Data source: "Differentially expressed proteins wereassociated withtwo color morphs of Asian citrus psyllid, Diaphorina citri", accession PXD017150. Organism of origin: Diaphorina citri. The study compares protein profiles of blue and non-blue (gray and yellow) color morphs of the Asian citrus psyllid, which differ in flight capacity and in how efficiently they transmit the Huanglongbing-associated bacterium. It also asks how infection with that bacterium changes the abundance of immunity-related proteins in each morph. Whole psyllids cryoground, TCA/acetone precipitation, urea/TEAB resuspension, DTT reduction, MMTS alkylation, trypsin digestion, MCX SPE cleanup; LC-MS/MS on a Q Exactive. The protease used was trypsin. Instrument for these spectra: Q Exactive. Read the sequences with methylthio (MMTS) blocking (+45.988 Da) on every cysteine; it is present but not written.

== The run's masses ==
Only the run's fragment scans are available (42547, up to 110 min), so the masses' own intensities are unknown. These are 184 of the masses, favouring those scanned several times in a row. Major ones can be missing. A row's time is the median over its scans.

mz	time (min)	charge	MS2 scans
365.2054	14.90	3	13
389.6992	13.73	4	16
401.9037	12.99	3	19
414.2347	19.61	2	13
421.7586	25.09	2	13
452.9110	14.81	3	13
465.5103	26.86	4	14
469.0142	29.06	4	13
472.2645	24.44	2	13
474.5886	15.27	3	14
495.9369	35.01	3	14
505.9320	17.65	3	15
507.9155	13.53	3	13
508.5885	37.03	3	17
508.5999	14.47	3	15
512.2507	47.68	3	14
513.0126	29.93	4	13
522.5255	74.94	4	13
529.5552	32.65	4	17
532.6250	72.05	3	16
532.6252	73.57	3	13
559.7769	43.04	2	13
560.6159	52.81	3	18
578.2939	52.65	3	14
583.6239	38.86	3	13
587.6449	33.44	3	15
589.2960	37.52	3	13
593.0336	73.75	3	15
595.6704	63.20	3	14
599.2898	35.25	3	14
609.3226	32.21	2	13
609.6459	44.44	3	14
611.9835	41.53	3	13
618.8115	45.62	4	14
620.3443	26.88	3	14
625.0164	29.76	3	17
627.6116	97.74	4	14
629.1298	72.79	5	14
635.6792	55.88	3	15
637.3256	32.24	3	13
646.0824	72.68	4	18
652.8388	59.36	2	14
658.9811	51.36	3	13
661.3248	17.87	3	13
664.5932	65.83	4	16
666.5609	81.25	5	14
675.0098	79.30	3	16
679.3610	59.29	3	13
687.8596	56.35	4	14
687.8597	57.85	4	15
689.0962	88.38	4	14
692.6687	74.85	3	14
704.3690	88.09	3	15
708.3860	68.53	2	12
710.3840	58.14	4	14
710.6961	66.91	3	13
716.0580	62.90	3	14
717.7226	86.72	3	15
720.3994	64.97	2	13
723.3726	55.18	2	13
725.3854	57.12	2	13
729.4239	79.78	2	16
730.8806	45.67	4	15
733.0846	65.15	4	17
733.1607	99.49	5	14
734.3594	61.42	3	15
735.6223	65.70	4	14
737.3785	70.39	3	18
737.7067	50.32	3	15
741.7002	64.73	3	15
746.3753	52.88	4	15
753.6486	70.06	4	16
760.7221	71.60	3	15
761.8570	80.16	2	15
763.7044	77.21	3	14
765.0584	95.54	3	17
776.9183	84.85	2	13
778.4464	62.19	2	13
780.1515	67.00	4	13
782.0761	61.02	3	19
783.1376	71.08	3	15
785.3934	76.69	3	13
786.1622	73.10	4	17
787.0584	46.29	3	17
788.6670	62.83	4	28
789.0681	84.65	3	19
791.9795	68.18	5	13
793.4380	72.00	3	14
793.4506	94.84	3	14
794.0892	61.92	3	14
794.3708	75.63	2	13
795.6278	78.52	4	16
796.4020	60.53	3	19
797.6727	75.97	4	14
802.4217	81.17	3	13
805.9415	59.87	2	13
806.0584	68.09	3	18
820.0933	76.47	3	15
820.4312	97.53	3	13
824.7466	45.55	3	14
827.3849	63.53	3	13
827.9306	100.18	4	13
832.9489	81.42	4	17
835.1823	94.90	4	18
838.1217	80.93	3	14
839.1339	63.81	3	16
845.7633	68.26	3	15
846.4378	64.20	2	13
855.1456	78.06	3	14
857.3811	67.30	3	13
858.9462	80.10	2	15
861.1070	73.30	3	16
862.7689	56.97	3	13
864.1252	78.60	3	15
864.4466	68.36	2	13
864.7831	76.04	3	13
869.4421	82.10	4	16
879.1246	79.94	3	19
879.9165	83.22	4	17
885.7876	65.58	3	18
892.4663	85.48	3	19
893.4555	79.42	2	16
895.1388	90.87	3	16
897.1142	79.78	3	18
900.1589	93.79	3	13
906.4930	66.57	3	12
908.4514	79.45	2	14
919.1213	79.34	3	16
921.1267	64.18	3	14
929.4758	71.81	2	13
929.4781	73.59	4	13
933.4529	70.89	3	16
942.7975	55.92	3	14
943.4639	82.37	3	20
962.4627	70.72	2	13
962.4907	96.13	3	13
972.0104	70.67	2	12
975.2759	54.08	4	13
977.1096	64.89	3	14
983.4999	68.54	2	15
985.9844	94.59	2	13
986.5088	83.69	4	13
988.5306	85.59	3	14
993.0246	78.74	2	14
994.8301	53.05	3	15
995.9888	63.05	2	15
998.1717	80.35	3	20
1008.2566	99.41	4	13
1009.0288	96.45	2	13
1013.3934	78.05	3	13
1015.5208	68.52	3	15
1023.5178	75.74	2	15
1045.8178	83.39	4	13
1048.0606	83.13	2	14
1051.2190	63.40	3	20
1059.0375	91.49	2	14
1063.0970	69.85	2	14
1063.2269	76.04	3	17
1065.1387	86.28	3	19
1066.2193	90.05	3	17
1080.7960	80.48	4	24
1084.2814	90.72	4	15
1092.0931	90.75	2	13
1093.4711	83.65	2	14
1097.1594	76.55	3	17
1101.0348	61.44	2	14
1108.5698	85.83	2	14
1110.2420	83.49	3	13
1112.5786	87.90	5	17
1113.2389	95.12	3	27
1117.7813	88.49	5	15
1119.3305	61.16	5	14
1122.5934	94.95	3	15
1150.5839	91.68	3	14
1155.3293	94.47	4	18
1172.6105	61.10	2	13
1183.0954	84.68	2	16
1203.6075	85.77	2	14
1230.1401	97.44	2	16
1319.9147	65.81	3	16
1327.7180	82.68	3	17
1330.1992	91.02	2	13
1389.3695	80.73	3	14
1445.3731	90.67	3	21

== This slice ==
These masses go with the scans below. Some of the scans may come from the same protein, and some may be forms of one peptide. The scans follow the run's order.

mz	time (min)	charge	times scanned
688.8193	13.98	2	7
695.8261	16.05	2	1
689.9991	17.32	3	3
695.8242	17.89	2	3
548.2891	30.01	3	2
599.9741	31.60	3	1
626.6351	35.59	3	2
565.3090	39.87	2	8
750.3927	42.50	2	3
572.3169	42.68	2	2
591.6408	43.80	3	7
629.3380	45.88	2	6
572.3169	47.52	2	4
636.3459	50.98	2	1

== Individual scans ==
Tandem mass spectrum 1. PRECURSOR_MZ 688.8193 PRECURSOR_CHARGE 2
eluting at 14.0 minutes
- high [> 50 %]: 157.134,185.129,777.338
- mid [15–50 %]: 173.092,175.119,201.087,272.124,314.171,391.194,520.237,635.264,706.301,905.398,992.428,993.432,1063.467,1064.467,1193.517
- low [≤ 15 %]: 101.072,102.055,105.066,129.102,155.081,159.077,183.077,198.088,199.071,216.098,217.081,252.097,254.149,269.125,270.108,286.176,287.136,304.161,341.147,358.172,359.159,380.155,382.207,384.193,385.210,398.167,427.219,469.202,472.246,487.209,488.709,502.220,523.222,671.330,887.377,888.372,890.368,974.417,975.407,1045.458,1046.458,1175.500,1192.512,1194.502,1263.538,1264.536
Match: LAEASQAADESER, 99%
Protein: Tropomyosin isoform X4 (LOC103506877, A0A3Q0IN50)
Assignments: b2 = 185.129 | a2 = 157.134 | y7 = 777.338 | y6 = 706.301 | y9 M+1 = 993.432 | y9 = 992.428 | b3 = 314.171 | int. AE = 201.087 | y10 M+1 = 1064.467 | y4 = 520.237 | y1 = 175.119 | y10 = 1063.467 | y8 = 905.398 | y5 = 635.264 | int. AEA = 272.124 | y3 = 391.194 | int. AE-CO = 173.092 | immonium E = 102.055 | y2-NH3 = 287.136 | b4 = 385.210 | y8-NH3 = 888.372 | int. SQ = 216.098 | y11 = 1192.512 | int. AE-H2O = 183.077 | immonium Q = 101.072 | int. ASQA = 358.172 | y9-NH3 = 975.407 | int. SQ-H2O = 198.088 | y2 = 304.161 | int. ES-H2O = 199.071 | y10-H2O M+1 = 1046.458 | y9-H2O = 974.417 | a3 = 286.176 | int. AEAS = 359.159 | b5 = 472.246 | y12 = 1263.538 | y10-H2O = 1045.458 | b7 = 671.330 | int. AS = 159.077 | int. ES = 217.081

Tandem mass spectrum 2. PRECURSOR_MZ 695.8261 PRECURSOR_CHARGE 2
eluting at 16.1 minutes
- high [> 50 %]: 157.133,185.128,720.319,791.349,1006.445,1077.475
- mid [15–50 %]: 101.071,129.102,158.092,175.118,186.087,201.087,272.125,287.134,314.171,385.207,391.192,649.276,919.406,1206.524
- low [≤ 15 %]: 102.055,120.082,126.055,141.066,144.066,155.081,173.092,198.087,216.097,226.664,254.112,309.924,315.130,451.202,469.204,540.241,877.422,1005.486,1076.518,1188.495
Match: no peptide assigned

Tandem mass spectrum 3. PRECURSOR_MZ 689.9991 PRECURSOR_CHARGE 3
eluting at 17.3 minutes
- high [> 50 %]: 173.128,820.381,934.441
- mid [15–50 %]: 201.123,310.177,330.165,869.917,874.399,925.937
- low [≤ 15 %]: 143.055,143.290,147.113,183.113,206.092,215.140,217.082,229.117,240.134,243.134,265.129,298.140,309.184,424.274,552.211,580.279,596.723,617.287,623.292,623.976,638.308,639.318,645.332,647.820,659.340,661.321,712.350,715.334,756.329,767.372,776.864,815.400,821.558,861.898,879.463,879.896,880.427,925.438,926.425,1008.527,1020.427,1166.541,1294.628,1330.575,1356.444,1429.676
Match: SLEVSEEKANQREEEYK, 99%
Protein: Tropomyosin isoform X4 (LOC103506877, A0A3Q0IN50)
Assignments: a2 = 173.128 | y15++ = 934.441 | y13++ = 820.381 | b2 = 201.123 | y14++ = 869.917 | b3 = 330.165 | y2 = 310.177 | y15-NH3++ = 925.937 | y12++ = 776.864 | y15-H2O++ = 925.438 | y9 = 1166.541 | y1 = 147.113 | y15+++ = 623.292 | y10++ = 647.820 | y10 = 1294.628 | y11++ = 712.350 | y14+++ = 580.279 | b2-H2O = 183.113 | b15++ = 879.896 | b7-H2O = 756.329 | b14++ = 815.400 | int. SE = 217.082 | int. LE = 243.134 | y10-NH3++ = 639.318 | int. EV = 229.117 | int. LE-CO = 215.140

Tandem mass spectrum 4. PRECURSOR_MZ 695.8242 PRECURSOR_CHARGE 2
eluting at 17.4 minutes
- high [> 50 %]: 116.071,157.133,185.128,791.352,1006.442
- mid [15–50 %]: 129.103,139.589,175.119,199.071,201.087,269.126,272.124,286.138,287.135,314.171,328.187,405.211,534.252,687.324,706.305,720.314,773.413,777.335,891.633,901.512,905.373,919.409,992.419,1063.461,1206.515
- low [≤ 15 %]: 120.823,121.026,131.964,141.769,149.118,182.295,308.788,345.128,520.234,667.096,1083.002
Against scan 1, this peptide measures about 14.01 Da heavier. Recurring here: scan 1's b2, b3 and y1. Moved by the same mass: scan 1's y3 to 405.211, y4 to 534.252, y6 to 720.314, y7 to 791.352, y8 to 919.409.
Match: LAEASQAADESE[+14.0157]R, 75%; or LAEASQAADE[+14.0157]SER, 10%
Positional isomers that this scan does not fully resolve.
Protein: Tropomyosin isoform X4 (LOC103506877, A0A3Q0IN50)
Assignments for the leading candidate: b2 = 185.128 | y7 = 791.352 | y9 = 1006.442 | a2 = 157.133 | b3 = 314.171 | y6 = 720.314 | y1 = 175.119 | y8 = 919.409 | y11 = 1206.515 | int. AE = 201.087 | y4 = 534.252 | int. ASQ = 287.135 | int. ASQ-H2O = 269.126 | y3 = 405.211 | int. AEA = 272.124

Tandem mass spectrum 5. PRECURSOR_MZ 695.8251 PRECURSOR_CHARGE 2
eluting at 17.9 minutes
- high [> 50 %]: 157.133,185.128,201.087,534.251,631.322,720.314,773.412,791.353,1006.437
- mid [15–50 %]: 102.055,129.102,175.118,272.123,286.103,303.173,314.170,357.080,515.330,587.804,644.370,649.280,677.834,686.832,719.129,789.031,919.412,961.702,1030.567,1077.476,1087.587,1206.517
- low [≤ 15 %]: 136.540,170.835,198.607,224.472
Match: LAEASQAADE[+14.0157]SER, 45%; or LAEASQAADESE[+14.0157]R, 45%
Positional isomers that this scan does not fully resolve.
Protein: Tropomyosin isoform X4 (LOC103506877, A0A3Q0IN50)
Assignments for the leading candidate: y9 = 1006.437 | y7 = 791.353 | b2 = 185.128 | a2 = 157.133 | y6 = 720.314 | y4 = 534.251 | int. AE = 201.087 | y1 = 175.118 | y10 = 1077.476 | b3 = 314.170 | y11 = 1206.517 | y5 = 649.280 | int. AEA = 272.123 | y8 = 919.412 | immonium E = 102.055

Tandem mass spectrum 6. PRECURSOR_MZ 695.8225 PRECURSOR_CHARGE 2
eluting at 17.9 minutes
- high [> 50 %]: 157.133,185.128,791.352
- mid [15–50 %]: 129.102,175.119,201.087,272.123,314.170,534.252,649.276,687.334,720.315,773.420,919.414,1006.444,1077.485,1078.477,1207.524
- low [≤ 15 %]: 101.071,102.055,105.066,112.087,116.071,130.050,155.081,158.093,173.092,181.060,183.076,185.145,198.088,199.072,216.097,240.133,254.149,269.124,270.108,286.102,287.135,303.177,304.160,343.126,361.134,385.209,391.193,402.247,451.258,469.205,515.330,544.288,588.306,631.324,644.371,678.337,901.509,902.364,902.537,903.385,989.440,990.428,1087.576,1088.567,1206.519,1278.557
Relative to scan 1, the neutral mass is about 14.01 Da heavier. The peaks in common include that scan's b2, b3, b4, y1, y2 and y3. Moved by the same mass: that scan's y4 to 534.252, y5 to 649.276, y6 to 720.315, y7 to 791.352, y8 to 919.414.
Match: LAEASQAADE[+14.0157]SER, 90%
Protein: Tropomyosin isoform X4 (LOC103506877, A0A3Q0IN50)
Assignments: b2 = 185.128 | a2 = 157.133 | y7 = 791.352 | y6 = 720.315 | y9 = 1006.444 | y1 = 175.119 | int. AE = 201.087 | b3 = 314.170 | y4 = 534.252 | y5 = 649.276 | y10 = 1077.485 | y8 = 919.414 | y11 M+1 = 1207.524 | int. AEA = 272.123 | int. AE-CO = 173.092 | y2-NH3 = 287.135 | int. SQ = 216.097 | b4 = 385.209 | immonium E = 102.055 | y11 = 1206.519 | immonium Q = 101.071 | y3 = 391.193 | immonium R-NH3 = 112.087 | int. SQ-H2O = 198.088 | int. AE-H2O = 183.076 | y2 = 304.160 | y1-NH3 = 158.093

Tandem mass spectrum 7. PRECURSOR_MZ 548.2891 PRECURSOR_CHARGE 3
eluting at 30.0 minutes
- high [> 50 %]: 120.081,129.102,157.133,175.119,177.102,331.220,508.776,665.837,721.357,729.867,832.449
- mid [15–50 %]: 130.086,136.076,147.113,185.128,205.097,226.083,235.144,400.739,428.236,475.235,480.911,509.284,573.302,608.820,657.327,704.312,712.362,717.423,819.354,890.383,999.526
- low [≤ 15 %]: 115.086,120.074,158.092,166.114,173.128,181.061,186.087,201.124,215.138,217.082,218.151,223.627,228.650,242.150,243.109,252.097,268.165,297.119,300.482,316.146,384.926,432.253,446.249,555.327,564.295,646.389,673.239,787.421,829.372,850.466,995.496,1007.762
Match: ALQNAESEVAALN[+0.9840]RR, 99%
Protein: Tropomyosin isoform X4 (LOC103506877, A0A3Q0IN50)
Assignments: y12++ = 665.837 | a2 = 157.133 | y9++ = 508.776 | y1 = 175.119 | y2 = 331.220 | y13-NH3++ = 721.357 | y13++ = 729.867 | y11++ = 608.820 | y3-H2O = 428.236 | b2 = 185.128 | y10++ = 573.302 | y7++ = 400.739 | y12-NH3++ = 657.327 | y9-NH3 = 999.526 | y3 = 446.249 | y10-H2O++ = 564.295 | int. LQ = 242.150 | int. QN = 243.109 | int. NA = 186.087 | b10-H2O = 995.496 | y3++ = 223.627 | y1-NH3 = 158.092 | y2++ = 166.114 | int. ES = 217.082

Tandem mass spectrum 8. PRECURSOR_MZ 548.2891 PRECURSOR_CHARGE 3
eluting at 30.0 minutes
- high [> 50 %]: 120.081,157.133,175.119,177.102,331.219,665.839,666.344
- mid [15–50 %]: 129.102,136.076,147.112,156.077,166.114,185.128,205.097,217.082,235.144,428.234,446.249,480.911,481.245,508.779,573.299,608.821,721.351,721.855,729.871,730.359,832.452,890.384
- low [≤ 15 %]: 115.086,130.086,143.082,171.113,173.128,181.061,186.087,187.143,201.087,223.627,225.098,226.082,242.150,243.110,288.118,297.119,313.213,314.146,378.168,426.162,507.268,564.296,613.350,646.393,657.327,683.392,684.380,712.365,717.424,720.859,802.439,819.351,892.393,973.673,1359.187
Same precursor as scan 7 and at about the same time. Recurring here: that scan's y2++, y3, y3++, y9++, y10++, y11++, y12++ and y13++.
Match: ALQNAESEVAALN[+0.9840]RR, 99%
Protein: Tropomyosin isoform X4 (LOC103506877, A0A3Q0IN50)
Assignments: a2 = 157.133 | y12++ M+1 = 666.344 | y12++ = 665.839 | y1 = 175.119 | y2 = 331.219 | y9++ = 508.779 | y13-NH3++ M+1 = 721.855 | y13++ = 729.871 | b2 = 185.128 | y13-NH3++ = 721.351 | y11++ = 608.821 | b5-NH3 = 481.245 | y10++ = 573.299 | y3-H2O = 428.234 | y3 = 446.249 | y2++ = 166.114 | int. ES = 217.082 | y12-NH3++ = 657.327 | int. AA = 143.082 | y6-NH3 = 684.380 | y13-H2O++ = 720.859 | y3++ = 223.627 | int. AA-CO = 115.086 | y10-H2O++ = 564.296 | int. QN = 243.110 | int. LQ = 242.150 | int. NA = 186.087 | int. AES = 288.118 | y5-NH3 = 613.350 | int. QNA = 314.146 | int. AE = 201.087 | int. VA = 171.113

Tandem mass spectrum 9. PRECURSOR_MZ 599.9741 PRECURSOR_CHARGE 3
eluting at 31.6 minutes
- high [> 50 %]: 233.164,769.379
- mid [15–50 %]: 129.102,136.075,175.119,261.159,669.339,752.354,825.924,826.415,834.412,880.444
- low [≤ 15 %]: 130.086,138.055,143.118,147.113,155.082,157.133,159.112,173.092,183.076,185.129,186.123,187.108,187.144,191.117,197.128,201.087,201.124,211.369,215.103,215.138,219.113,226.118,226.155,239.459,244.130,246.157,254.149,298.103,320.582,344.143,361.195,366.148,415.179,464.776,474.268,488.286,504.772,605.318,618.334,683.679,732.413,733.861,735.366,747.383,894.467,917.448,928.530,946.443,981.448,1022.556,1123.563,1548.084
Match: FLAEE[+14.0157]ADKKYDEVAR, 70%; or FLAEEAD[+14.0157]KKYDEVAR, 10%
Positional isomers that this scan does not fully resolve.
Protein: Tropomyosin isoform X4 (LOC103506877, A0A3Q0IN50), if the peptide is right
Assignments for the leading candidate: a2 = 233.164 | y13++ = 769.379 | y6 = 752.354 | b2 = 261.159 | y7 = 880.444 | y1 = 175.119 | immonium Y = 136.075 | y11++ = 669.339 | y14++ = 825.924 | y4 = 474.268 | int. E[+14.0157]A-CO = 187.108 | y12++ = 733.861 | y9 = 1123.563 | int. E[+14.0157]A = 215.103 | int. DK = 244.130 | int. AEE[+14.0157] = 344.143 | int. AE-CO = 173.092 | y2 = 246.157 | int. AE = 201.087 | y8++ = 504.772 | b10++ = 605.318 | int. LA-CO = 157.133 | int. LA = 185.129 | int. AE-H2O = 183.076

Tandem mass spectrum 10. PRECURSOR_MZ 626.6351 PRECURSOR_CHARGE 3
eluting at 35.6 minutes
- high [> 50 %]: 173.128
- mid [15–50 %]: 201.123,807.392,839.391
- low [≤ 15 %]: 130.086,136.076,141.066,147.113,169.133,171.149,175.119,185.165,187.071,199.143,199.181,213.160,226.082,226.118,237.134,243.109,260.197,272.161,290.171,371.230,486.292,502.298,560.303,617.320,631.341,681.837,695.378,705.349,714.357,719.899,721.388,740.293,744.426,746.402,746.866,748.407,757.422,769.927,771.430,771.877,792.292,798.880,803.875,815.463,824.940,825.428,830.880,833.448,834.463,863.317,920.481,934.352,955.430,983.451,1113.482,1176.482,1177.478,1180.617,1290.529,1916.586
Match: SLADEERM[+15.9949]DALENQLK, 99%
Protein: Tropomyosin isoform X4 (LOC103506877, A0A3Q0IN50)
Assignments: a2 = 173.128 | y14++ = 839.391 | b2 = 201.123 | y14-CH4SO++ = 807.392 | y1 = 147.113 | y5 = 631.341 | y13++ = 803.875 | y2 = 260.197 | y13-CH4SO++ = 771.877 | y1-NH3 = 130.086 | y4 = 502.298 | y6 = 744.426 | int. NQ = 243.109 | b3 = 272.161 | y14-NH3++ = 830.880 | y7 = 815.463 | int. AD = 187.071 | y3-NH3 = 371.230 | y11++ = 681.837 | y10++ = 617.320

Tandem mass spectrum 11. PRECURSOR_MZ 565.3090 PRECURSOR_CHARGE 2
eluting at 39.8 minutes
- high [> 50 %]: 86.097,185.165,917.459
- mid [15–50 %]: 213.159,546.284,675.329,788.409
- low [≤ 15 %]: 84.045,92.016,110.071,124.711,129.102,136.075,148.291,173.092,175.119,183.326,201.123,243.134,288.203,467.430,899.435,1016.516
Match: IVELEEELR, 99%
Protein: Tropomyosin isoform X4 (LOC103506877, A0A3Q0IN50)
Assignments: immonium L/I = 86.097 | a2 = 185.165 | y7 = 917.459 | b2 = 213.159 | y6 = 788.409 | y5 = 675.329 | y4 = 546.284 | y2 = 288.203 | y1 = 175.119 | y8 = 1016.516 | immonium E-H2O = 84.045 | y7-H2O = 899.435 | int. EL = 243.134

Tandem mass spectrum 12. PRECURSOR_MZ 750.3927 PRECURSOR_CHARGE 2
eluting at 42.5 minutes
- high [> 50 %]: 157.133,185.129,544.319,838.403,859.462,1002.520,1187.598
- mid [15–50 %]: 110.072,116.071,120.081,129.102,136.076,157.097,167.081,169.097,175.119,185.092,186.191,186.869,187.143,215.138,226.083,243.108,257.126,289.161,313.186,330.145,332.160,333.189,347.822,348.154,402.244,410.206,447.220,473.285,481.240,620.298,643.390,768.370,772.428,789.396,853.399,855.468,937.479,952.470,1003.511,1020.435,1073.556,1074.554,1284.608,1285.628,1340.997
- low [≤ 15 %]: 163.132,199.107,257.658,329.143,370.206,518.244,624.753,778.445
Match: ALQNAE[+14.0157]SEVAALNR, 90%
Protein: Tropomyosin isoform X4 (LOC103506877, A0A3Q0IN50)
Assignments: y8 = 859.462 | y9 = 1002.520 | y11 = 1187.598 | a2 = 157.133 | y5 = 544.319 | b2 = 185.129 | y6 = 643.390 | y10 M+1 = 1074.554 | y4 = 473.285 | b3 = 313.186 | y10 = 1073.556 | y7 = 772.428 | y2 = 289.161 | y3 = 402.244 | int. QN = 243.108 | y1 = 175.119 | b5-NH3 = 481.240 | b4-NH3 = 410.206 | int. NAE[+14.0157] = 329.143 | int. AALN = 370.206

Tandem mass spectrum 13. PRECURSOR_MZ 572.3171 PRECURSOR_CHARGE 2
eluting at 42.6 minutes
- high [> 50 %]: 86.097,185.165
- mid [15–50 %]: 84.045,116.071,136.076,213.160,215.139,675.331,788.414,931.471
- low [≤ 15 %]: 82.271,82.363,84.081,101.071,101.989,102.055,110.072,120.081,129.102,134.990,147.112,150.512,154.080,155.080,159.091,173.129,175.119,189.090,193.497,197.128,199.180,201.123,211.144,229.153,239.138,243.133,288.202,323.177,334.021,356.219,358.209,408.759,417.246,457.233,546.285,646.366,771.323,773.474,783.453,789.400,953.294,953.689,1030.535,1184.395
Relative to scan 11, this peptide measures about 14.02 Da heavier. The peaks in common include scan 11's b2, y1, y2, y4, y5 and y6. Moved by the same mass: that scan's y7 to 931.471, y8 to 1030.535.
Match: IVE[+14.0157]LEEELR, 90%
Protein: Tropomyosin isoform X4 (LOC103506877, A0A3Q0IN50)
Assignments: immonium L/I = 86.097 | a2 = 185.165 | y7 = 931.471 | y6 = 788.414 | y5 = 675.331 | b2 = 213.160 | immonium E-H2O = 84.045 | int. VE[+14.0157]-CO = 215.139 | y1 = 175.119 | y2 = 288.202 | y4 = 546.285 | y8 = 1030.535 | int. VE[+14.0157] = 243.133 | immonium E = 102.055 | b3 = 356.219 | y7-H2O++ = 457.233 | y3 = 417.246

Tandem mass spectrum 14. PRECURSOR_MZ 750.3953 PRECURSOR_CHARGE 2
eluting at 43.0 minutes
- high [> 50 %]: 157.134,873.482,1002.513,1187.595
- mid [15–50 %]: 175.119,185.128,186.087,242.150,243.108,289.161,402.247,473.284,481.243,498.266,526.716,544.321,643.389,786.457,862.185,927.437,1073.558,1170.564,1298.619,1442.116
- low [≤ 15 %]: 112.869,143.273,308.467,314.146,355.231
Same precursor as scan 12. A modification may sit on another residue here, which would move the fragments between the two sites. Shared peaks include that scan's y2, y3, y4, y5, y6, y9, y10 and y11.
Match: ALQNAESE[+14.0157]VAALNR, 90%
Protein: Tropomyosin isoform X4 (LOC103506877, A0A3Q0IN50)
Assignments: y8 = 873.482 | a2 = 157.134 | y11 = 1187.595 | y9 = 1002.513 | y5 = 544.321 | y10 = 1073.558 | y6 = 643.389 | y4 = 473.284 | b2 = 185.128 | y2 = 289.161 | int. LQ = 242.150 | y1 = 175.119 | y12-NH3 = 1298.619 | int. QN = 243.108 | b5-NH3 = 481.243 | b5 = 498.266 | int. NA = 186.087 | y11-NH3 = 1170.564 | y3 = 402.247 | y7 = 786.457 | int. QNA = 314.146

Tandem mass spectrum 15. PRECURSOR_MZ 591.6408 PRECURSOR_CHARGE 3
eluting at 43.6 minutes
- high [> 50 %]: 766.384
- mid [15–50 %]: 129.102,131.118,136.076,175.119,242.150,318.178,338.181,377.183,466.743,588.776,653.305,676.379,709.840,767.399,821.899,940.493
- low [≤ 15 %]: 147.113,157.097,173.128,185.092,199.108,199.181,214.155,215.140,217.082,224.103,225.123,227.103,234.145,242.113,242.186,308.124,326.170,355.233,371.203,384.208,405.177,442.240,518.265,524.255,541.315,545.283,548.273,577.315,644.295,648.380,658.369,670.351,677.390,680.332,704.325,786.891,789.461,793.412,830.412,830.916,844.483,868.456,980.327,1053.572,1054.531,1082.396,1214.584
Match: IQLLEEDLERSEE[+14.0157]R, 75%; or IQLLEEDLE[+14.0157]RSEER, 5%; or IQLLEEDLERSE[+14.0157]ER, 5%
Positional isomers that this scan does not fully resolve.
Protein: Tropomyosin isoform X4 (LOC103506877, A0A3Q0IN50)
Assignments for the leading candidate: y12++ = 766.384 | y11++ = 709.840 | b2 = 242.150 | y2 = 318.178 | y13-NH3++ = 821.899 | y1 = 175.119 | y9++ = 588.776 | y7++ = 466.743 | y10++ = 653.305 | y13++ M+1 = 830.916 | b2-NH3 = 225.123 | y8++ = 524.255 | y13++ = 830.412 | b3 = 355.233 | int. SE = 217.082 | y10-H2O++ = 644.295 | a2 = 214.155

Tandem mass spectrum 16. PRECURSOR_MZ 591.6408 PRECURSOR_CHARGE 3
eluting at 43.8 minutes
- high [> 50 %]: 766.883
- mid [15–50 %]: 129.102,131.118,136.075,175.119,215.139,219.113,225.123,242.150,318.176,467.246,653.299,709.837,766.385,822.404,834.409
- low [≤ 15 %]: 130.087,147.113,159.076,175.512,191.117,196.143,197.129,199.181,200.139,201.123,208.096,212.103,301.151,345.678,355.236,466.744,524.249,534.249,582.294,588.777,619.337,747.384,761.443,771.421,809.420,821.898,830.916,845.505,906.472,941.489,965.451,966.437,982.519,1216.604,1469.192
Match: IQLLEEDLERSEE[+14.0157]R, 90%
Protein: Tropomyosin isoform X4 (LOC103506877, A0A3Q0IN50)
Assignments: b2 = 242.150 | y12++ = 766.385 | y2 = 318.176 | y11++ = 709.837 | y1 = 175.119 | y10++ = 653.299 | y13-NH3++ M+1 = 822.404 | b2-NH3 = 225.123 | y13-NH3++ = 821.898 | y9++ = 588.777 | y7++ = 466.744 | y5++ = 345.678 | y4 = 534.249 | y8++ = 524.249 | b3 = 355.236 | y2-NH3 = 301.151

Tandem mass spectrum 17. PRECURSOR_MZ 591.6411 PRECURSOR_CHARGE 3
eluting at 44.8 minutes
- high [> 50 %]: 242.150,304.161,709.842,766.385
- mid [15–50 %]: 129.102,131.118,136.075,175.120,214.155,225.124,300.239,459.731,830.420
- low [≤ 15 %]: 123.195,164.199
Match: IQLLE[+14.0157]EDLERSEER, 15%; or IQLLEE[+14.0157]DLERSEER, 10%
Positional isomers that this scan does not fully resolve.
Protein: Tropomyosin isoform X4 (LOC103506877, A0A3Q0IN50), if the peptide is right
Assignments for the leading candidate: y12++ = 766.385 | b2 = 242.150 | y11++ = 709.842 | y2 = 304.161 | y13++ = 830.420 | a2 = 214.155 | y1 = 175.120 | y7++ = 459.731 | b2-NH3 = 225.124

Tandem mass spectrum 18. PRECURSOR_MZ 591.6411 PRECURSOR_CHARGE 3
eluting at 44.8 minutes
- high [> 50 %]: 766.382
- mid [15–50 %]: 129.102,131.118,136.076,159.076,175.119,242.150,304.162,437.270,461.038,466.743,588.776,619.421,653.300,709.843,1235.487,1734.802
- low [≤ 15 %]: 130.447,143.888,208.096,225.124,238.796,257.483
Match: IQLLEEDLE[+14.0157]RSEER, 35%; or IQLLEEDLERSE[+14.0157]ER, 35%; or IQLLEEDLER[+14.0157]SEER, 10%; or IQLLEEDLERSEE[+14.0157]R, 5%
Positional isomers that this scan does not fully resolve.
Protein: Tropomyosin isoform X4 (LOC103506877, A0A3Q0IN50)
Assignments for the leading candidate: y12++ = 766.382 | b2 = 242.150 | y2 = 304.162 | y11++ = 709.843 | y1 = 175.119 | y10++ = 653.300 | y7++ = 466.743 | y9++ = 588.776 | b2-NH3 = 225.124

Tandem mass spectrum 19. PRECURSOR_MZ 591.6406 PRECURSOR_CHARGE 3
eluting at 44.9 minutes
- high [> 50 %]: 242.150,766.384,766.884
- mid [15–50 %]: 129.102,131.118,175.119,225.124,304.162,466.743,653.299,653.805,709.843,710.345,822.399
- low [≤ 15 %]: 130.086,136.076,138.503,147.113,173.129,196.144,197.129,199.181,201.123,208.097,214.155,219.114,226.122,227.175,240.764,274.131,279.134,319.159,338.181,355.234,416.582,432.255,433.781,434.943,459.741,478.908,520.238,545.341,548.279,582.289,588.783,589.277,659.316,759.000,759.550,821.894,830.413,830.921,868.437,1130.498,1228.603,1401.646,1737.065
Same precursor as scan 16. A modification may sit on another residue here, which would move the fragments between the two sites. The peaks in common include scan 16's b2, b3, y1, y7++, y9++, y10++, y11++ and y12++.
Match: IQLLEEDLE[+14.0157]RSEER, 65%; or IQLLEEDLER[+14.0157]SEER, 10%; or IQLLEE[+14.0157]DLERSEER, 10%
Positional isomers that this scan does not fully resolve.
Protein: Tropomyosin isoform X4 (LOC103506877, A0A3Q0IN50), if the peptide is right
Assignments for the leading candidate: y12++ M+1 = 766.884 | y12++ = 766.384 | b2 = 242.150 | y2 = 304.162 | y1 = 175.119 | y11++ M+1 = 710.345 | y11++ = 709.843 | y10++ M+1 = 653.805 | y10++ = 653.299 | b2-NH3 = 225.124 | y7++ = 466.743 | b3 = 355.234 | y13-NH3++ = 821.894 | int. LL = 227.175 | y13++ M+1 = 830.921 | int. LL-CO = 199.181 | y13++ = 830.413 | y9++ = 588.783 | y4 = 520.238 | a2 = 214.155 | y11-NH3 = 1401.646 | y5-NH3 = 659.316

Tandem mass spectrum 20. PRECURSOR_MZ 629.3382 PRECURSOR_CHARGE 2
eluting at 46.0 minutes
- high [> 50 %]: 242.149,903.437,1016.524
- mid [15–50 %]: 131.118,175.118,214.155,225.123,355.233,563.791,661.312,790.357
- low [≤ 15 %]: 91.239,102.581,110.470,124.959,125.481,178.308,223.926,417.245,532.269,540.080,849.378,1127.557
Against scan 16, the neutral mass is about 515.24 Da lighter. The peaks in common include that scan's b2, b3 and y1.
Match: IQLLEEDLER, 99%
Protein: Tropomyosin isoform X4 (LOC103506877, A0A3Q0IN50)
Assignments: y8 = 1016.524 | b2 = 242.149 | y7 = 903.437 | y6 = 790.357 | b3 = 355.233 | b2-NH3 = 225.123 | y9-H2O++ = 563.791 | y1 = 175.118 | y5 = 661.312 | a2 = 214.155 | y9-NH3 = 1127.557 | y3 = 417.245 | y4 = 532.269

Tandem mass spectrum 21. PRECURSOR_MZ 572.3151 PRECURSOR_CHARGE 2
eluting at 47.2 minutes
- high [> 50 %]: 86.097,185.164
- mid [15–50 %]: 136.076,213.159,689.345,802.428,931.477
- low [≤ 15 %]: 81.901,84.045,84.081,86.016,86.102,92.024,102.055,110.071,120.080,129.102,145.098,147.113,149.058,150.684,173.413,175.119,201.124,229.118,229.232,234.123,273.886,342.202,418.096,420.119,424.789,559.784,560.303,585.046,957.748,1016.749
Match: IVELEE[+14.0157]ELR, 45%; or IVELEEE[+14.0157]LR, 45%
Positional isomers that this scan does not fully resolve.
Protein: Tropomyosin isoform X4 (LOC103506877, A0A3Q0IN50)
Assignments for the leading candidate: immonium L/I = 86.097 | a2 = 185.164 | y7 = 931.477 | b2 = 213.159 | y5 = 689.345 | y6 = 802.428 | y4 = 560.303 | immonium E-H2O = 84.045 | y1 = 175.119 | immonium E = 102.055 | int. VE = 229.118 | int. VE-CO = 201.124 | b3 = 342.202

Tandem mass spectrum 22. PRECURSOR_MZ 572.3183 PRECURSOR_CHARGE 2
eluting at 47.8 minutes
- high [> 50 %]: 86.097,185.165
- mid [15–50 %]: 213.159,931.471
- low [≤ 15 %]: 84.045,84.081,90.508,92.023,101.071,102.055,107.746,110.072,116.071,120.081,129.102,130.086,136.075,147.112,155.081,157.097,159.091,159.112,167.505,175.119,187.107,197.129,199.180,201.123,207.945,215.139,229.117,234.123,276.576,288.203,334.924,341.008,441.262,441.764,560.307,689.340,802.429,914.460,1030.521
Match: IVELEE[+14.0157]ELR, 45%; or IVELEEE[+14.0157]LR, 45%
Positional isomers that this scan does not fully resolve.
Protein: Tropomyosin isoform X4 (LOC103506877, A0A3Q0IN50)
Assignments for the leading candidate: immonium L/I = 86.097 | a2 = 185.165 | y7 = 931.471 | b2 = 213.159 | immonium E-H2O = 84.045 | y6 = 802.429 | y1 = 175.119 | y5 = 689.340 | immonium E = 102.055 | y4 = 560.307 | int. VE-CO = 201.123 | int. VE = 229.117 | y2 = 288.203

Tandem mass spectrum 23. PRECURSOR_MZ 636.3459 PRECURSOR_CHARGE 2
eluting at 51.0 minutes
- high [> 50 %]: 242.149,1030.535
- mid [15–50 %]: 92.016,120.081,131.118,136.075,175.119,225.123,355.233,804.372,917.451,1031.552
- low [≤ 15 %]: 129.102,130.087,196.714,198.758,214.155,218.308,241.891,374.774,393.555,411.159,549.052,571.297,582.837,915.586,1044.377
Match: IQLLE[+14.0157]EDLER, 15%; or IQLLEE[+14.0157]DLER, 10%; or IQLLEEDLE[+14.0157]R, 10%
Positional isomers that this scan does not fully resolve.
Protein: Tropomyosin isoform X4 (LOC103506877, A0A3Q0IN50), if the peptide is right
Assignments for the leading candidate: b2 = 242.149 | y8 = 1030.535 | y7 = 917.451 | b2-NH3 = 225.123 | y6 = 804.372 | y1 = 175.119 | b3 = 355.233 | a2 = 214.155

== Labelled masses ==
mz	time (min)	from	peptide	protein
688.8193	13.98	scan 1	LAEASQAADESER	Tropomyosin isoform X4 (A0A3Q0IN50)
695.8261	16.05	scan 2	unknown	-
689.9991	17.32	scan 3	SLEVSEEKANQREEEYK	Tropomyosin isoform X4 (A0A3Q0IN50)
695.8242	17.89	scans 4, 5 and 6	LAEASQAADE[+14.0157]SER	Tropomyosin isoform X4 (A0A3Q0IN50)
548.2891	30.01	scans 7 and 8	ALQNAESEVAALN[+0.9840]RR	Tropomyosin isoform X4 (A0A3Q0IN50)
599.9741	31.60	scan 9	FLAEE[+14.0157]ADKKYDEVAR (uncertain)	Tropomyosin isoform X4 (A0A3Q0IN50), if the peptide is right
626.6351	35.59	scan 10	SLADEERM[+15.9949]DALENQLK	Tropomyosin isoform X4 (A0A3Q0IN50)
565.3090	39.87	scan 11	IVELEEELR	Tropomyosin isoform X4 (A0A3Q0IN50)
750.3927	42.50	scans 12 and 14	ALQNAE[+14.0157]SEVAALNR	Tropomyosin isoform X4 (A0A3Q0IN50)
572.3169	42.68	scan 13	IVE[+14.0157]LEEELR	Tropomyosin isoform X4 (A0A3Q0IN50)
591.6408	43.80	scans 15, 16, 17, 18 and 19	IQLLEEDLERSEE[+14.0157]R	Tropomyosin isoform X4 (A0A3Q0IN50)
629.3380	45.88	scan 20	IQLLEEDLER	Tropomyosin isoform X4 (A0A3Q0IN50)
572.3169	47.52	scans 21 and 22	IVELEE[+14.0157]ELR (site uncertain)	Tropomyosin isoform X4 (A0A3Q0IN50)
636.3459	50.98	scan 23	IQLLE[+14.0157]EDLER (only a guess)	Tropomyosin isoform X4 (A0A3Q0IN50), if the peptide is right

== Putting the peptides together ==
- Scans 1, 3, 4, 5, 6, 7, 8, 10, 11, 12, 13, 14, 15, 16, 18, 20, 21 and 22: 8 peptides of Tropomyosin isoform X4 (LOC103506877, A0A3Q0IN50). These scans cover residues 77-105, 113-125, 134-149, 190-198 and 206-222 of its 316 residues. Scans 9, 17, 19 and 23 may belong here too.